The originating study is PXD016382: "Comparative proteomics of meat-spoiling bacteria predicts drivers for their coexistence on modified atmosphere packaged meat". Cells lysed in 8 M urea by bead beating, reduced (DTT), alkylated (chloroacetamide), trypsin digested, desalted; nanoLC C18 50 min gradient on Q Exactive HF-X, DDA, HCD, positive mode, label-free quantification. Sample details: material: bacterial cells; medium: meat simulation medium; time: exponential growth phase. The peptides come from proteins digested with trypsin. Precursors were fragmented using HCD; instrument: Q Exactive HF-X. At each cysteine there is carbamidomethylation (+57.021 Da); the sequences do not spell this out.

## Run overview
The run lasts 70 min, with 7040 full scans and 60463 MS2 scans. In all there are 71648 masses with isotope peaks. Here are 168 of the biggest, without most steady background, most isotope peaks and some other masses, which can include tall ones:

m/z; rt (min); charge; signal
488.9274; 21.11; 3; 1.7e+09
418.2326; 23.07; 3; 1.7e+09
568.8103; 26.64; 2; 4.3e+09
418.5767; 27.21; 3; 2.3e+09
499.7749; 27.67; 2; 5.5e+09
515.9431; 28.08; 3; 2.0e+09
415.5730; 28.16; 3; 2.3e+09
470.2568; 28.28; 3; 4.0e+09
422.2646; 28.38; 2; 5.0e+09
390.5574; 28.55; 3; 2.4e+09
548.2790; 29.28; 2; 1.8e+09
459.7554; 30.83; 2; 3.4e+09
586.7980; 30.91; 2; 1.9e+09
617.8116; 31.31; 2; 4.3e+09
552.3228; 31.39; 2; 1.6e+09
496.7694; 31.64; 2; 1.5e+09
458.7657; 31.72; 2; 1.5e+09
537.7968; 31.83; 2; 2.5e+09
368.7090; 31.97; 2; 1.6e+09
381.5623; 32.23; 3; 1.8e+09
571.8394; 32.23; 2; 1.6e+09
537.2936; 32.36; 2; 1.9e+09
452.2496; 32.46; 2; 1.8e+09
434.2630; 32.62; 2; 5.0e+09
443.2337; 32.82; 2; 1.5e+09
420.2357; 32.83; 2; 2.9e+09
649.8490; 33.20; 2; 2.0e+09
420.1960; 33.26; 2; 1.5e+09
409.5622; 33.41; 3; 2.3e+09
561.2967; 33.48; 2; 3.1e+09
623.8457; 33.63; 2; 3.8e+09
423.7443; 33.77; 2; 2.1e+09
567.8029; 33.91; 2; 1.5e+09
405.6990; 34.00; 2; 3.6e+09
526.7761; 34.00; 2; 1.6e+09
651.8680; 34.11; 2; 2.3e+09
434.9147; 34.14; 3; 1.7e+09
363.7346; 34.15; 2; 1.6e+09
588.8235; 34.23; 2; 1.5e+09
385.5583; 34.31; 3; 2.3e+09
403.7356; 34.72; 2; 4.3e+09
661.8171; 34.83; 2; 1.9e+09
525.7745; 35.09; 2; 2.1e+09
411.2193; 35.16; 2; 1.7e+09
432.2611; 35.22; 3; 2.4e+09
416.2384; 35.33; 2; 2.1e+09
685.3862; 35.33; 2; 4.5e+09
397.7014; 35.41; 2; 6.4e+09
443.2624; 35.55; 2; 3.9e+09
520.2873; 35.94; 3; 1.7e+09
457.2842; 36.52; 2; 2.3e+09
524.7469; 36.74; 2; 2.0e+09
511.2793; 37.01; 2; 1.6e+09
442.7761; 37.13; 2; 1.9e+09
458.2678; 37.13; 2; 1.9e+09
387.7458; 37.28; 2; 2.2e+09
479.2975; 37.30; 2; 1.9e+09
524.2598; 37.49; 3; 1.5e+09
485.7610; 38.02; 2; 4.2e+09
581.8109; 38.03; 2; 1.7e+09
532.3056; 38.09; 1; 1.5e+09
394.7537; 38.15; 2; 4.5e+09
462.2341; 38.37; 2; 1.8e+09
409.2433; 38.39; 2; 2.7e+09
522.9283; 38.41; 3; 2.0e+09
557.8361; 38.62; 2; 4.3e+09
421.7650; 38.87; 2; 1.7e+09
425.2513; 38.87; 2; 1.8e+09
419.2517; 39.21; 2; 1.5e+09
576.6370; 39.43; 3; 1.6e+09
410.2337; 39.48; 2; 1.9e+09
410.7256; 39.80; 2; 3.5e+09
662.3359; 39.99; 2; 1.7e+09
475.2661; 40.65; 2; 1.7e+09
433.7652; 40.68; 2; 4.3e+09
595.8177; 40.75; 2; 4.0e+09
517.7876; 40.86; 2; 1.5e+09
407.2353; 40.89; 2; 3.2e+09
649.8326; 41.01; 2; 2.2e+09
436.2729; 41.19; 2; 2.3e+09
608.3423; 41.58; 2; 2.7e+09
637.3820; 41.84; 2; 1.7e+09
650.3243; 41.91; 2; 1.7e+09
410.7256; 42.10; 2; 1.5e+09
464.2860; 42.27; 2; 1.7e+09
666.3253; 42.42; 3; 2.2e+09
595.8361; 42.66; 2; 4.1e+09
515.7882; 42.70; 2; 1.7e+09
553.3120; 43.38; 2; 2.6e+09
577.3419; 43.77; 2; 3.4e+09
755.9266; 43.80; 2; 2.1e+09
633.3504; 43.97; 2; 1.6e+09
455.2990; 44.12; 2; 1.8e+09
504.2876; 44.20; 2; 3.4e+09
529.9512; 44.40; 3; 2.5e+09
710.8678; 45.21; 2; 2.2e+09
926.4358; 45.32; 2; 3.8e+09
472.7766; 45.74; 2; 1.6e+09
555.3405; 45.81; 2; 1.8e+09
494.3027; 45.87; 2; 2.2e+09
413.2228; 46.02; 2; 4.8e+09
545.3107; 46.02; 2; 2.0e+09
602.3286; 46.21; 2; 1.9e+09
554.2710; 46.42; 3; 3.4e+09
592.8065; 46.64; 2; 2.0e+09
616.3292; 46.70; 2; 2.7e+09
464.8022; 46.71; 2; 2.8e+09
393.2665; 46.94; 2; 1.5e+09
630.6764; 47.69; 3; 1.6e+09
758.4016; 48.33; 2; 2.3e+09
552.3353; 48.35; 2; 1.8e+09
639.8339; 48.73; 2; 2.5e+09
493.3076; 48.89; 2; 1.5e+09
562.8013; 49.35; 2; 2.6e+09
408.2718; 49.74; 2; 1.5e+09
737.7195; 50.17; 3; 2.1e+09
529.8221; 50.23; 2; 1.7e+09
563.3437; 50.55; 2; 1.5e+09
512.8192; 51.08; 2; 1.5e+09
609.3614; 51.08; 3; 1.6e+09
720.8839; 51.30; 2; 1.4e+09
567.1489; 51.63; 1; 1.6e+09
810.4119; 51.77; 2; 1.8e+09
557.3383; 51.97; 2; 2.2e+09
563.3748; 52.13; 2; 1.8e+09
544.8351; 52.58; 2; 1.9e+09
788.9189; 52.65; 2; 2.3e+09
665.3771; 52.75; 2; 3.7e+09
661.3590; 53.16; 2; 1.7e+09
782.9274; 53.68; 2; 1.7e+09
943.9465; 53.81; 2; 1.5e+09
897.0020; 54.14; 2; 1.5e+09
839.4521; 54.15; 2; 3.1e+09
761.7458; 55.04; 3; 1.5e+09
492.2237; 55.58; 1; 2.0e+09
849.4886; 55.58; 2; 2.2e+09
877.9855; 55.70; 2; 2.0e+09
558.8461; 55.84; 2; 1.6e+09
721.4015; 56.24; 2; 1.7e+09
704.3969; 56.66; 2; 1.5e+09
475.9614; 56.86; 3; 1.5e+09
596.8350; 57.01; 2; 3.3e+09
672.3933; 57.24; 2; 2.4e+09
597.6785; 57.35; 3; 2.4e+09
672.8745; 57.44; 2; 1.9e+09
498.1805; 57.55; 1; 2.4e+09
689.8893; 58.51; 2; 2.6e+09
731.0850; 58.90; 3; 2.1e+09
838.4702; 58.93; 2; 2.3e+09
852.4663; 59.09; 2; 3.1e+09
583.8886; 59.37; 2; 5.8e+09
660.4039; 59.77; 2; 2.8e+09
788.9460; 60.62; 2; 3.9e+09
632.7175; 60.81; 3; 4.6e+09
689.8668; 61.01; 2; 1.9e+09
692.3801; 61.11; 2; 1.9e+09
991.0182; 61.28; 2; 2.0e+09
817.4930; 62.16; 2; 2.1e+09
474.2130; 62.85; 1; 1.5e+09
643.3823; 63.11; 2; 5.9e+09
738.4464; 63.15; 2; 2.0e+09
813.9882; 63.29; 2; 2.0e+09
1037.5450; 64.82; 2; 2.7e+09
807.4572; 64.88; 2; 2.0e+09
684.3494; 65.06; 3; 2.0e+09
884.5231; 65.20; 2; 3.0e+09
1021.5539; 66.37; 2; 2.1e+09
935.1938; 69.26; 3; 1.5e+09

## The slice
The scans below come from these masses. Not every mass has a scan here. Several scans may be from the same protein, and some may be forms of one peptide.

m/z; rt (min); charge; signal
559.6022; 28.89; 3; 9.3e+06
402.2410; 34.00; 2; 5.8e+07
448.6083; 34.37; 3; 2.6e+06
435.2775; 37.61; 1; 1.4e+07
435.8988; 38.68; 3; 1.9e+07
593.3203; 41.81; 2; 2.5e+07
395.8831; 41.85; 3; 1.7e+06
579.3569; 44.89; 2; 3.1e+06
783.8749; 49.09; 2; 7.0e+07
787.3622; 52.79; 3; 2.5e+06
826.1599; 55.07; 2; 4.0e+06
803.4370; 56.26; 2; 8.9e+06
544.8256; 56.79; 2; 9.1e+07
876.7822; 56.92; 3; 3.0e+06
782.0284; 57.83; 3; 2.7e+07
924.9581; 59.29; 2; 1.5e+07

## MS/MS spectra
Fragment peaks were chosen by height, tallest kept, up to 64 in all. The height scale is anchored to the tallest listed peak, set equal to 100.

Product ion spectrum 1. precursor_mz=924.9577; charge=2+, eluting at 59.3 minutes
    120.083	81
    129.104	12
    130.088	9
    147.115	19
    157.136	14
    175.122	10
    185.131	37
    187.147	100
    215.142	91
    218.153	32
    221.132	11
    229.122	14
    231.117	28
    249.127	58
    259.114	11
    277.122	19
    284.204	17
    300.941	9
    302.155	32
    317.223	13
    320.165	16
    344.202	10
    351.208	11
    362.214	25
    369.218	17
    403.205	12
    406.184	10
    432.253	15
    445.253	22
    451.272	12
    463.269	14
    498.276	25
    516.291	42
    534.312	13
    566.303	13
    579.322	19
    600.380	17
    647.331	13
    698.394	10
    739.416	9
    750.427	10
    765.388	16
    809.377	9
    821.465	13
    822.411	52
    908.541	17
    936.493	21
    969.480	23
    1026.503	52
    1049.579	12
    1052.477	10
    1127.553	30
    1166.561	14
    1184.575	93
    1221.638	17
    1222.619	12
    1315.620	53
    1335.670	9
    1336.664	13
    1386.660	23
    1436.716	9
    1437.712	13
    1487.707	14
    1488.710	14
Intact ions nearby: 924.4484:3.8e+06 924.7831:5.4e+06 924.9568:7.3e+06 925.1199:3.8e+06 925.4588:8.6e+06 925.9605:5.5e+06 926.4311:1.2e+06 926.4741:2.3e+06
Peptide: TIFTAMGTGFGGEFDVAK
Confidence in the match: 0.99
Next best: -
Protein: DNA gyrase subunit B (gyrB, A0A1D2L125)
Interpreted peaks: 147.115 [y1]; 218.153 [y2]; 317.223 [y3]; 432.253 [y4]; 579.322 [y5]; 765.388 [y7]; 822.411 [y8]; 969.480 [y9]; 1026.503 [y10]; 1127.553 [y11]; 1184.575 [y12]; 1315.620 [y13]; 1386.660 [y14]; 1487.707 [y15]; 215.142 [b2]; 362.214 [b3]; 129.104 [y1-H2O]; 130.088 [y1-NH3]; 1166.561 [y12-H2O]; 809.377 [y16-NH3++]; 344.202 [b3-H2O]; 445.253 [b4-H2O]; 516.291 [b5-H2O]; 647.331 [b6-H2O]; 187.147 [a2]; 221.132 [int(FT-CO)]; 231.117 [int(FT-H2O)]; 249.127 [int(FT)]; 259.114 [int(EF-H2O)]; 277.122 [int(EF)]; 302.155 [int(FTA-H2O)]; 320.165 [int(FTA)]; 120.083 [imm F]; 1488.710 [y15 M+1]
Probable co-eluting peptide: ALVETNGDIDAAIDYLR/2 at m/z 924.98, with 175.122 [y1]; 185.131 [b2]; 451.272 [y3]; 566.303 [y4]; 750.427 [y6]; 821.465 [y7]; 936.493 [y8]; 1049.579 [y9]; 1335.670 [y12]; 1436.716 [y13]

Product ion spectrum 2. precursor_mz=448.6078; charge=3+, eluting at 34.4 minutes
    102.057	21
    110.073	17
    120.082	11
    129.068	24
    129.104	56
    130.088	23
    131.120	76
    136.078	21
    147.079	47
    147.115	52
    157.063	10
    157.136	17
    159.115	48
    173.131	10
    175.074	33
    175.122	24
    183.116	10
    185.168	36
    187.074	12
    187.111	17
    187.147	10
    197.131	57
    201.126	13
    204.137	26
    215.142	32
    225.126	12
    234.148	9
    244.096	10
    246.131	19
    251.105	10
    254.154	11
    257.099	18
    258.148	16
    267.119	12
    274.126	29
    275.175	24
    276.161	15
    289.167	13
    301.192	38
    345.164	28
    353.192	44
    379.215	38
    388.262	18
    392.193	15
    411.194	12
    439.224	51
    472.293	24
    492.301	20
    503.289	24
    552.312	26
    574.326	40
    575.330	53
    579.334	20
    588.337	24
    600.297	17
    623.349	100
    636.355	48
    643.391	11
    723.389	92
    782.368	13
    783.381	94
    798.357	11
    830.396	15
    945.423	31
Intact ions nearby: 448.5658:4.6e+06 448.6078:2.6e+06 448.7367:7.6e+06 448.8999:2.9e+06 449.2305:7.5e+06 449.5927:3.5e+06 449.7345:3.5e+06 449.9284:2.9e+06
Peptide: KKSGLEISSLPGK
Confidence in the match: 0.90
Next best: -
Protein: DNA gyrase subunit B (gyrB, A0A1D2L125)
Interpreted peaks: 147.115 [y1]; 204.137 [y2]; 301.192 [y3]; 129.104 [b2++]; 643.391 [b6]; 130.088 [y1-NH3]; 187.111 [y2-NH3]; 102.057 [imm E]

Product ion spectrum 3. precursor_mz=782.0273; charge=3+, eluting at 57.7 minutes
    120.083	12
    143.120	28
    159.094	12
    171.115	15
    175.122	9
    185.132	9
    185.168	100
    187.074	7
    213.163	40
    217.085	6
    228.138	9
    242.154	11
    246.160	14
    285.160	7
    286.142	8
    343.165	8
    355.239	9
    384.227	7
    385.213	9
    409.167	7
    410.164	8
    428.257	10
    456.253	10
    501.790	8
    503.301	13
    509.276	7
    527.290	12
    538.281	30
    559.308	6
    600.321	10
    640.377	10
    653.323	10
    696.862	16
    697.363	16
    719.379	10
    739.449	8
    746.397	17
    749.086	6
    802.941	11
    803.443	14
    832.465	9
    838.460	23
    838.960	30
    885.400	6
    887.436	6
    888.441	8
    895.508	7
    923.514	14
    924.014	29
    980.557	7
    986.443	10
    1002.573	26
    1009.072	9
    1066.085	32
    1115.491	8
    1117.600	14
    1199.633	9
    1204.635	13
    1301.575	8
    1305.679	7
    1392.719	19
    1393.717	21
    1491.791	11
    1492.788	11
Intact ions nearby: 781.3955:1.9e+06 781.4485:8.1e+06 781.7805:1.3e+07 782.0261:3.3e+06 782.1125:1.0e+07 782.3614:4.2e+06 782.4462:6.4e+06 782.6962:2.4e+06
Peptide: GLGEMNAEQLWETTMDPEHR
Confidence in the match: 0.90
Next best: -
Protein: DNA gyrase subunit B (gyrB, A0A1D2L125)
Interpreted peaks: 175.122 [y1]; 538.281 [y4]; 885.400 [y7]; 986.443 [y8]; 1115.491 [y9]; 1301.575 [y10]; 171.115 [b2]; 228.138 [b3]; 143.120 [a2]; 159.094 [imm W]
Probable co-eluting peptide: VLNGLGIAIVSTSEGVITDKEAR/3 at m/z 781.45, with 213.163 [b2]; 246.160 [y2]; 384.227 [b4]; 503.301 [y4]; 719.379 [y6]; 832.465 [y7]; 1117.600 [y10]; 1204.635 [y11]; 1305.679 [y12]; 1392.719 [y13]; 1491.791 [y14]

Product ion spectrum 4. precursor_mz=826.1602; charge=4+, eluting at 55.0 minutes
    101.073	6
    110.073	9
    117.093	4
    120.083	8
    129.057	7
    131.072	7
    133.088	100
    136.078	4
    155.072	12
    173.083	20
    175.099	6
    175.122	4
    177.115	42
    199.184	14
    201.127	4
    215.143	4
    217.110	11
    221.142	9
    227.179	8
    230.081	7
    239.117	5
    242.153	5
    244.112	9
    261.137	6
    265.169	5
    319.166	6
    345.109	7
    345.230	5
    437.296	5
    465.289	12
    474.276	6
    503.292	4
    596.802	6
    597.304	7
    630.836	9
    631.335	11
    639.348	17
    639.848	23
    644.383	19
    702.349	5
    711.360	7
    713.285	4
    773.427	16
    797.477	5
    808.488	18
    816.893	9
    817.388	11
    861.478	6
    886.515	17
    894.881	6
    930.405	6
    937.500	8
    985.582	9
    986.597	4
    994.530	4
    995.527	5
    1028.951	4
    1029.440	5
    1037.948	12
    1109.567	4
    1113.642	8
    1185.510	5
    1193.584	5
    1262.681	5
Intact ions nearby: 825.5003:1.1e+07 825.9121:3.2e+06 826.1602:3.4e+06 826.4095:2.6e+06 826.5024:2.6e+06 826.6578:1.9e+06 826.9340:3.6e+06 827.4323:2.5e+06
Peptide: TDKHLNDIDNN[+0.9840]GGDYDASQIQVLEGLEAVR isolated at M+1
Confidence in the match: 0.70
Next best: TDKHLNDIDN[+0.9840]NGGDYDASQIQVLEGLEAVR isolated at M+1 (prob. 0.10); TDKHLN[+0.9840]DIDNNGGDYDASQIQVLEGLEAVR isolated at M+1 (prob. 0.05)
Protein: DNA gyrase subunit B (gyrB, A0A1D2L125)
Interpreted peaks, taking the likeliest candidate: 175.122 [y1]; 345.230 [y3]; 474.276 [y4]; 644.383 [y6]; 773.427 [y7]; 886.515 [y8]; 985.582 [y9]; 1113.642 [y10]; 894.881 [b16++]; 930.405 [b17++]; 1037.948 [b19++]; 1028.951 [b19-H2O++]; 1029.440 [b19-NH3++]; 101.073 [imm Q]; 110.073 [imm H]; 136.078 [imm Y]

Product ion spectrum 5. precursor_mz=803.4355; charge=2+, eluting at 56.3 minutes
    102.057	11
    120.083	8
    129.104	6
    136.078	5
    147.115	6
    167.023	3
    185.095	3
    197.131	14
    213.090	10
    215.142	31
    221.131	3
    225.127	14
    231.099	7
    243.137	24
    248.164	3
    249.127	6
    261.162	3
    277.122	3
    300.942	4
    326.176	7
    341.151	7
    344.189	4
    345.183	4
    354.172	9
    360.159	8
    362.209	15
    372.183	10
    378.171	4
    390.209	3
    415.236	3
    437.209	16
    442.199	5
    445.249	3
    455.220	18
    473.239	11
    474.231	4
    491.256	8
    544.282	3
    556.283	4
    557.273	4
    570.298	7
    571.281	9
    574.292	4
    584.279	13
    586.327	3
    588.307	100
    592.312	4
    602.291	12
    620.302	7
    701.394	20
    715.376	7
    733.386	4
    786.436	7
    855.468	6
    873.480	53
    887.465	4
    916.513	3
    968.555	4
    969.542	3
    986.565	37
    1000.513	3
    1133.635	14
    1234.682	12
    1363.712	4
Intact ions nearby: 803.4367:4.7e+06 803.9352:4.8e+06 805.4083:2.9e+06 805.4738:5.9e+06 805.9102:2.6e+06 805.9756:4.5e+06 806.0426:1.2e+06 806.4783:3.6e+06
Peptide: ELETFLATLPENTK
Confidence in the match: 0.99
Next best: -
Protein: DNA gyrase subunit B (gyrB, A0A1D2L125)
Interpreted peaks: 147.115 [y1]; 248.164 [y2]; 362.209 [y3]; 491.256 [y4]; 588.307 [y5]; 701.394 [y6]; 873.480 [y8]; 986.565 [y9]; 1133.635 [y10]; 1234.682 [y11]; 243.137 [b2]; 372.183 [b3]; 620.302 [b5]; 733.386 [b6]; 129.104 [y1-H2O]; 345.183 [y3-NH3]; 473.239 [y4-H2O]; 474.231 [y4-NH3]; 570.298 [y5-H2O]; 571.281 [y5-NH3]; 855.468 [y8-H2O]; 968.555 [y9-H2O]; 969.542 [y9-NH3]; 225.127 [b2-H2O]; 354.172 [b3-H2O]; 455.220 [b4-H2O]; 602.291 [b5-H2O]; 715.376 [b6-H2O]; 887.465 [b8-H2O]; 102.057 [a1]; 215.142 [a2]; 344.189 [a3]; 213.090 [int(ET-H2O)]; 221.131 [int(TF-CO)]; 231.099 [int(ET)]; 249.127 [int(TF)]; 261.162 [int(FL)]; 341.151 [int(PEN)]; 360.159 [int(ETF-H2O)]; 378.171 [int(ETF)]; 442.199 [int(PENT)]; 120.083 [imm F]

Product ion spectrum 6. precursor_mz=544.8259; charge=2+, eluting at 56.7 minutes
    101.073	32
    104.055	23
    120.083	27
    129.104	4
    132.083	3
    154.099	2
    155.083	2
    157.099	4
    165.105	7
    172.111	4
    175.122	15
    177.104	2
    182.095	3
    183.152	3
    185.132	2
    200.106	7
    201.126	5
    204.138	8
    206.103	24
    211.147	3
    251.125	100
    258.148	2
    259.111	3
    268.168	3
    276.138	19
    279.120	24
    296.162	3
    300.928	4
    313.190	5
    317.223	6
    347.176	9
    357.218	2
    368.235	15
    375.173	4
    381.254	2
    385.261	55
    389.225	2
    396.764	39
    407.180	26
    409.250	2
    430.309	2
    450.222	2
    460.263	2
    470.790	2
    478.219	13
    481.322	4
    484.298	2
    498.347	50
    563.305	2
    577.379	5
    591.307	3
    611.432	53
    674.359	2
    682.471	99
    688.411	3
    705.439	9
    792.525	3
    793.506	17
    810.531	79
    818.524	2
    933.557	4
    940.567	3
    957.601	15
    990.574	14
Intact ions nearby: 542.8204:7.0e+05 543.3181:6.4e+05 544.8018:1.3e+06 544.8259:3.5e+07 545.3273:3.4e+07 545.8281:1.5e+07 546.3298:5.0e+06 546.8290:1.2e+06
Peptide: MFQAILPIR
Confidence in the match: 0.99
Next best: -
Protein: DNA gyrase subunit B (gyrB, A0A1D2L125)
Interpreted peaks: 175.122 [y1]; 385.261 [y3]; 498.347 [y4]; 611.432 [y5]; 682.471 [y6]; 810.531 [y7]; 957.601 [y8]; 279.120 [b2]; 407.180 [b3]; 478.219 [b4]; 591.307 [b5]; 368.235 [y3-NH3]; 481.322 [y4-NH3]; 793.506 [y7-NH3]; 940.567 [y8-NH3]; 470.790 [y8-NH3++]; 251.125 [a2]; 450.222 [a4]; 563.305 [a5]; 172.111 [int(QA-CO)]; 183.152 [int(LP-CO)]; 185.132 [int(AI)]; 200.106 [int(QA)]; 211.147 [int(LP)]; 276.138 [int(FQ)]; 313.190 [int(QAI)]; 347.176 [int(FQA)]; 460.263 [int(FQAI)]; 101.073 [imm Q]; 104.055 [imm M]; 120.083 [imm F]

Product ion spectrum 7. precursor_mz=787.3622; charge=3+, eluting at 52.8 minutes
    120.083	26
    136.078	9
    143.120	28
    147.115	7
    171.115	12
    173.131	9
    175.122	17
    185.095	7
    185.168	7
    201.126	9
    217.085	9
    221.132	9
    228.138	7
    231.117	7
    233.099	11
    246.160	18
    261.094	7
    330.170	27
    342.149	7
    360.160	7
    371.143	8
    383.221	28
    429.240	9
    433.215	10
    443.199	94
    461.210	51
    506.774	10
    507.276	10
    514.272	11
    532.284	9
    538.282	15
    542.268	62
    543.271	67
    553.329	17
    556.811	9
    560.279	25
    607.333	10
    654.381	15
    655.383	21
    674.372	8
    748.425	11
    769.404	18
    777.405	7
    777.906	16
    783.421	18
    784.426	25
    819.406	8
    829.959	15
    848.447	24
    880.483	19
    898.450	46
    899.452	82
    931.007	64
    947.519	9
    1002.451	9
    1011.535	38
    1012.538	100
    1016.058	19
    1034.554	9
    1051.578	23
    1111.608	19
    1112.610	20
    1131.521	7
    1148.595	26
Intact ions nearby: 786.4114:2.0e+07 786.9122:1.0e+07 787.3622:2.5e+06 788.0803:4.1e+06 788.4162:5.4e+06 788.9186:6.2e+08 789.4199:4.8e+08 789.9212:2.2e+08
Against scan 3, the neutral mass is about 16.00 Da heavier. Recurring here: scan 3's b2, b3, y1 and y4.
Peptide: GLGEMNAEQLWETTM[+15.9949]DPEHR
Confidence in the match: 0.75
Next best: GLGEM[+15.9949]NAEQLWETTMDPEHR (prob. 0.10)
The doubt is over which residue is modified.
Protein: DNA gyrase subunit B (gyrB, A0A1D2L125)
Interpreted peaks, taking the likeliest candidate: 175.122 [y1]; 538.282 [y4]; 1002.451 [y16++]; 171.115 [b2]; 228.138 [b3]; 143.120 [a2]

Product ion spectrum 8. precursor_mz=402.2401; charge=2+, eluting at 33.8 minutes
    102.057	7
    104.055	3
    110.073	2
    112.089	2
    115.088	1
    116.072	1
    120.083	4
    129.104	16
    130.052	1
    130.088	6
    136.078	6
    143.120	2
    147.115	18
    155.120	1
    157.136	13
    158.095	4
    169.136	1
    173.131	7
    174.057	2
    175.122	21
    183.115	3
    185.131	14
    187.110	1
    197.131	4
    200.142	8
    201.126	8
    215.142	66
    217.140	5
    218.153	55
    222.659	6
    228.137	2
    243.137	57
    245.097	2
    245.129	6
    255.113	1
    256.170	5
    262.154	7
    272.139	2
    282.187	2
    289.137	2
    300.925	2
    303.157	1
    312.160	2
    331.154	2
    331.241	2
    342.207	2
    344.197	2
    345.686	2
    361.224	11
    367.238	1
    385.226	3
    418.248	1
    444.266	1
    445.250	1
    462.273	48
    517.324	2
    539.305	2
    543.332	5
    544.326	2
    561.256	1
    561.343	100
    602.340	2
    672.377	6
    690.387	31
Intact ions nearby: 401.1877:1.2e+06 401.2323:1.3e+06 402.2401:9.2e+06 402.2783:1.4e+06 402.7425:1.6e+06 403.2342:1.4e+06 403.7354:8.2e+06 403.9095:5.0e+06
Peptide: LEVTVSR
Confidence in the match: 0.99
Next best: -
Protein: DNA gyrase subunit B (gyrB, A0A1D2L125)
Interpreted peaks: 175.122 [y1]; 262.154 [y2]; 361.224 [y3]; 462.273 [y4]; 561.343 [y5]; 690.387 [y6]; 243.137 [b2]; 342.207 [b3]; 158.095 [y1-NH3]; 245.129 [y2-NH3]; 344.197 [y3-NH3]; 444.266 [y4-H2O]; 445.250 [y4-NH3]; 543.332 [y5-H2O]; 672.377 [y6-H2O]; 215.142 [a2]; 173.131 [int(VT-CO)]; 183.115 [int(VT-H2O)]; 187.110 [int(VS)]; 201.126 [int(VT)]; 102.057 [imm E]; 112.089 [imm R-NH3]

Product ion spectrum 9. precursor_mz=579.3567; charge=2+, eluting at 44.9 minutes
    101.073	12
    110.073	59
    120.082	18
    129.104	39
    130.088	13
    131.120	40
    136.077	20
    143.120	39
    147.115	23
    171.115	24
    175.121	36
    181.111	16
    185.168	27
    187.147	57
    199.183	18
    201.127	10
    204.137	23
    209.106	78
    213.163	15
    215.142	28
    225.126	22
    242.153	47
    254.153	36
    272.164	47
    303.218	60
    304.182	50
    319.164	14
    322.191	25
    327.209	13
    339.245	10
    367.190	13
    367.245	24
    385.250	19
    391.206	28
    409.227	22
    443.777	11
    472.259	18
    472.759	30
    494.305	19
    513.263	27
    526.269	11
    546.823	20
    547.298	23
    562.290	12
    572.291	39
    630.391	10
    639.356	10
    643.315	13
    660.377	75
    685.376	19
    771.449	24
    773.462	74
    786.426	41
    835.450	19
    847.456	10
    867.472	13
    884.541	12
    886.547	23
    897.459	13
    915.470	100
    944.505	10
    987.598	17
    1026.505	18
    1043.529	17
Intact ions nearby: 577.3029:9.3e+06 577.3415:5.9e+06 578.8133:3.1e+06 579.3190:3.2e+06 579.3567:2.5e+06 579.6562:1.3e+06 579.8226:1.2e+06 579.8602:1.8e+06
Peptide: GLTLIIEDKR
Confidence in the match: 0.99
Next best: -
Protein: DNA gyrase subunit B (gyrB, A0A1D2L125)
Interpreted peaks: 175.121 [y1]; 303.218 [y2]; 660.377 [y5]; 773.462 [y6]; 886.547 [y7]; 443.777 [y7++]; 987.598 [y8]; 494.305 [y8++]; 171.115 [b2]; 272.164 [b3]; 385.250 [b4]; 254.153 [b3-H2O]; 143.120 [a2]
Probable co-eluting peptide: IQETLYFSR/2 at m/z 578.81, with 242.153 [b2]; 409.227 [y3]; 572.291 [y4]; 685.376 [y5]; 786.426 [y6]; 915.470 [y7]; 1043.529 [y8]

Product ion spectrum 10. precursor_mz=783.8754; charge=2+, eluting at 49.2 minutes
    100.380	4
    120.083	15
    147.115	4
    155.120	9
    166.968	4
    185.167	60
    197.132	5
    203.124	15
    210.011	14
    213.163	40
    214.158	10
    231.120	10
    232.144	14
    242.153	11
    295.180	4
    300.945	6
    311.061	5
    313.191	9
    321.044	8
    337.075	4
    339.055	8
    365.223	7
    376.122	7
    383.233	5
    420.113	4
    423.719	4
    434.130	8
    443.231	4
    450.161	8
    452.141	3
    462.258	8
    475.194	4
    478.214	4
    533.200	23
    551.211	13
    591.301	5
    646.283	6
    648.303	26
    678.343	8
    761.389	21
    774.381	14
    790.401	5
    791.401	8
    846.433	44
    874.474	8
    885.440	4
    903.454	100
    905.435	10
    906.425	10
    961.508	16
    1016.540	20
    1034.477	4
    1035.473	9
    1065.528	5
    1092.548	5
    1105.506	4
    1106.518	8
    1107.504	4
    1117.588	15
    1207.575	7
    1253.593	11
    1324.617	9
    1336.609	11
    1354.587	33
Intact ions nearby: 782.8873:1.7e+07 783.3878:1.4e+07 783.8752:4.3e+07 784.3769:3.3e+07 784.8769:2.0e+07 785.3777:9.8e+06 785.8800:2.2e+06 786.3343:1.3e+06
Peptide: VMEDMSIIGETEGR
Confidence in the match: 0.99
Next best: -
Protein: DNA gyrase subunit B (gyrB, A0A1D2L125)
Interpreted peaks: 232.144 [y2]; 648.303 [y6]; 761.389 [y7]; 874.474 [y8]; 961.508 [y9]; 1092.548 [y10]; 1207.575 [y11]; 231.120 [b2]; 475.194 [b4]; 1105.506 [b10]; 203.124 [a2]

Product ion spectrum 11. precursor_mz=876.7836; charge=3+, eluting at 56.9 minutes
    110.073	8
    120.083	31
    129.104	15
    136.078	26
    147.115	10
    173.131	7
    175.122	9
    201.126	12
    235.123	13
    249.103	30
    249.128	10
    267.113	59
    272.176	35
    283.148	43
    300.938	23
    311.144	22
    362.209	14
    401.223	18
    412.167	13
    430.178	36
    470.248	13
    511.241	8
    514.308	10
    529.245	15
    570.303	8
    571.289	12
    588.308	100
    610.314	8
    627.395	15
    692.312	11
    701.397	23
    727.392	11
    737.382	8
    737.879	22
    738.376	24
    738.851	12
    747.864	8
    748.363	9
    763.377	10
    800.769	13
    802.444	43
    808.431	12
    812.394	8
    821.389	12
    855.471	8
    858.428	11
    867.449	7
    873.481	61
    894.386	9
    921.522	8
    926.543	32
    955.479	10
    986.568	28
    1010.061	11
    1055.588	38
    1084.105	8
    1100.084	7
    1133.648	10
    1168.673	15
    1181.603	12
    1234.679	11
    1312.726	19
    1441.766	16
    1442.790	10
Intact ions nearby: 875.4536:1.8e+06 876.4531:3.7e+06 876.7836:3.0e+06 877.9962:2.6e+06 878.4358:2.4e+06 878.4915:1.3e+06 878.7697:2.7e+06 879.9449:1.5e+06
Peptide: EHYVYSDKELETFLATLPENTK isolated at M+1
Confidence in the match: 0.99
Next best: -
Protein: DNA gyrase subunit B (gyrB, A0A1D2L125)
Interpreted peaks: 147.115 [y1]; 362.209 [y3]; 588.308 [y5]; 701.397 [y6]; 802.444 [y7]; 873.481 [y8]; 986.568 [y9]; 1133.648 [y10]; 1234.679 [y11]; 267.113 [b2]; 430.178 [b3]; 529.245 [b4]; 692.312 [b5]; 894.386 [b7]; 821.389 [b13++]; 129.104 [y1-H2O]; 570.303 [y5-H2O]; 855.471 [y8-H2O]; 249.103 [b2-H2O]; 412.167 [b3-H2O]; 511.241 [b4-H2O]; 738.851 [b12-H2O++]; 249.128 [int(TF)]; 110.073 [imm H]; 120.083 [imm F]; 136.078 [imm Y]

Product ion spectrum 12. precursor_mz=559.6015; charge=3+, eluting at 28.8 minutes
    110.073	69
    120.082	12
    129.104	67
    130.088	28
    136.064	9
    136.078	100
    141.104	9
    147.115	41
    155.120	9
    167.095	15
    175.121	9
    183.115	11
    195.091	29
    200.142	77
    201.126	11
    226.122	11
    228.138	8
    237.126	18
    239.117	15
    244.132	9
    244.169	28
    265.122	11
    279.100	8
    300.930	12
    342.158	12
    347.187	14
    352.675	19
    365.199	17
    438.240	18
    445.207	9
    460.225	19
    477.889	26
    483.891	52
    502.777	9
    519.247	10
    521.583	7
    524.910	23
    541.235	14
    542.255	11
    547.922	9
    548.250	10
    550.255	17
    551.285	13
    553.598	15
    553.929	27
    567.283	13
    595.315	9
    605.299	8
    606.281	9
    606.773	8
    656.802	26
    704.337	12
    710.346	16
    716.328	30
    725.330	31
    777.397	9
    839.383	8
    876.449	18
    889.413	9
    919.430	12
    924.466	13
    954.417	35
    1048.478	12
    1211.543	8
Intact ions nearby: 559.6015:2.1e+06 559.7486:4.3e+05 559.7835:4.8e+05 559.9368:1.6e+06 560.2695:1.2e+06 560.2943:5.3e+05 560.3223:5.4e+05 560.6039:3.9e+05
Peptide: NIHTYEGGTHESGFK
Confidence in the match: 0.99
Next best: -
Protein: DNA gyrase subunit B (gyrB, A0A1D2L125)
Interpreted peaks: 147.115 [y1]; 438.240 [y4]; 567.283 [y5]; 704.337 [y6]; 352.675 [y6++]; 919.430 [y9]; 460.225 [y9++]; 1048.478 [y10]; 1211.543 [y11]; 606.281 [y11++]; 656.802 [y12++]; 725.330 [y13++]; 483.891 [y13+++]; 521.583 [y14+++]; 228.138 [b2]; 365.199 [b3]; 129.104 [y1-H2O]; 130.088 [y1-NH3]; 550.255 [y5-NH3]; 716.328 [y13-H2O++]; 347.187 [b3-H2O]; 200.142 [a2]; 553.598 [precursor-H2O+++]; 553.929 [precursor-NH3+++]; 237.126 [int(TY-CO)]; 239.117 [int(HT)]; 265.122 [int(TY)]; 110.073 [imm H]; 120.082 [imm F]; 136.078 [imm Y]

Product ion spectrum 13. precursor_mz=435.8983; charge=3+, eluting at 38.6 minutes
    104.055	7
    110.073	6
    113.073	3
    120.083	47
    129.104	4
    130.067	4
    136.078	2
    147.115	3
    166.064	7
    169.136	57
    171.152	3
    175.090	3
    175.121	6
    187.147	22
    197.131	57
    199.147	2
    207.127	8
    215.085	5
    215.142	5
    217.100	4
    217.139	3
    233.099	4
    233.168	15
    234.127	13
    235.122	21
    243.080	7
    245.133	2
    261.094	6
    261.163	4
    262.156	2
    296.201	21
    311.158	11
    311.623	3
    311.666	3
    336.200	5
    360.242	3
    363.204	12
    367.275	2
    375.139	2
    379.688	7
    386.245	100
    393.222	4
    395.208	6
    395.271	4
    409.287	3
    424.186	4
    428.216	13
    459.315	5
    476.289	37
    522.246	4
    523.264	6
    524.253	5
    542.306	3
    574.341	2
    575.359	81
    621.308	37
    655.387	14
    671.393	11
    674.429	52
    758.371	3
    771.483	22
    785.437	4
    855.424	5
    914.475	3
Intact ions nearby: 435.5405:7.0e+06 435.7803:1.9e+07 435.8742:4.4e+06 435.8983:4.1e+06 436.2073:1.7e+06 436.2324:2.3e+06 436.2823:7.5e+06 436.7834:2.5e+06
Peptide: FLMENPDVGRK
Confidence in the match: 0.90
Next best: -
Protein: DNA gyrase subunit B (gyrB, A0A1D2L125)
Interpreted peaks: 147.115 [y1]; 360.242 [y3]; 459.315 [y4]; 574.341 [y5]; 671.393 [y6]; 336.200 [y6++]; 785.437 [y7]; 393.222 [y7++]; 914.475 [y8]; 523.264 [y9++]; 261.163 [b2]; 129.104 [y1-H2O]; 233.168 [a2]; 104.055 [imm M]; 120.083 [imm F]
Probable co-eluting peptide: VPVVLTSR/2 at m/z 435.78, with 175.121 [y1]; 197.131 [b2]; 262.156 [y2]; 296.201 [b3]; 363.204 [y3]; 395.271 [b4]; 476.289 [y4]; 575.359 [y5]; 674.429 [y6]; 771.483 [y7]

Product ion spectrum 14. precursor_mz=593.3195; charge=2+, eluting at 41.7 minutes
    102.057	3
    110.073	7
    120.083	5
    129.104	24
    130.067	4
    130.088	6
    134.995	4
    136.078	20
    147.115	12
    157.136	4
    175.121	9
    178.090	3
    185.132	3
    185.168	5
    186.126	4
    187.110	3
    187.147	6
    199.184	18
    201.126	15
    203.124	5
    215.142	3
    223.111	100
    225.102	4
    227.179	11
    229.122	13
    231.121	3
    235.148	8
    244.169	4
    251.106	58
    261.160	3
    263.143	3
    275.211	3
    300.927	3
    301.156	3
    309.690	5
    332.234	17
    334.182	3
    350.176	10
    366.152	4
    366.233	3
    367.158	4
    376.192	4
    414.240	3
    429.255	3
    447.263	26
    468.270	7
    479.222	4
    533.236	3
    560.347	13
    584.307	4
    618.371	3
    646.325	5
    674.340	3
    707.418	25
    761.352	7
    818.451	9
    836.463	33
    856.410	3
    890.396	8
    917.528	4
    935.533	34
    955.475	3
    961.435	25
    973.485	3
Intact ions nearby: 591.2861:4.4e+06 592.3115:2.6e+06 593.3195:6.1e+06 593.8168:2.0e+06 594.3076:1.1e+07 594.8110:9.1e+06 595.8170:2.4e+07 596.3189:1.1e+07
Peptide: SYVEFLN[+0.9840]GKK
Confidence in the match: 0.99
Next best: -
Protein: DNA gyrase subunit B (gyrB, A0A1D2L125)
Interpreted peaks: 147.115 [y1]; 275.211 [y2]; 332.234 [y3]; 447.263 [y4]; 560.347 [y5]; 707.418 [y6]; 836.463 [y7]; 935.533 [y8]; 468.270 [y8++]; 251.106 [b2]; 350.176 [b3]; 479.222 [b4]; 129.104 [y1-H2O]; 130.088 [y1-NH3]; 429.255 [y4-H2O]; 818.451 [y7-H2O]; 917.528 [y8-H2O]; 223.111 [a2]; 186.126 [int(GK)]; 201.126 [int(VE-CO)]; 229.122 [int(VE)]; 235.148 [int(YV-CO)]; 263.143 [int(YV)]; 301.156 [int(N[+0.9840]GK)]; 376.192 [int(VEF)]; 414.240 [int(LN[+0.9840]GK)]; 102.057 [imm E]; 120.083 [imm F]; 136.078 [imm Y]

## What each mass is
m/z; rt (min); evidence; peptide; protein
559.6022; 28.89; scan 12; NIHTYEGGTHESGFK; gyrB
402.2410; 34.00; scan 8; LEVTVSR; gyrB
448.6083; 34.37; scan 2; KKSGLEISSLPGK; gyrB
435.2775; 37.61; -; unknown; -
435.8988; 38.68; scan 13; FLMENPDVGRK; gyrB
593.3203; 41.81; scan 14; SYVEFLN[+0.9840]GKK; gyrB
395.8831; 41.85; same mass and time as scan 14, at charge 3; SYVEFLN[+0.9840]GKK; gyrB
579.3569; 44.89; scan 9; GLTLIIEDKR; gyrB
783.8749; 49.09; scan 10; VMEDMSIIGETEGR; gyrB
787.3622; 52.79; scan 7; GLGEMNAEQLWETTM[+15.9949]DPEHR (site uncertain); gyrB
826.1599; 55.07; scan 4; TDKHLNDIDNN[+0.9840]GGDYDASQIQVLEGLEAVR isolated at M+1 (uncertain); gyrB
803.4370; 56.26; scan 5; ELETFLATLPENTK; gyrB
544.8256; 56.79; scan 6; MFQAILPIR; gyrB
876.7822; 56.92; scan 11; EHYVYSDKELETFLATLPENTK isolated at M+1; gyrB
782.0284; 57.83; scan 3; GLGEMNAEQLWETTMDPEHR; gyrB
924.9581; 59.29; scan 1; TIFTAMGTGFGGEFDVAK; gyrB

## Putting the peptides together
- Scans 1, 2, 3, 4, 5, 6, 7, 8, 9, 10, 11, 12, 13 and 14: 13 peptides of DNA gyrase subunit B (gyrB, A0A1D2L125). These scans cover residues 2-31, 140-146, 160-173, 210-219, 236-245, 284-298, 372-382, 406-418, 451-459, 481-498, 554-575 and 583-602 of its 646 residues.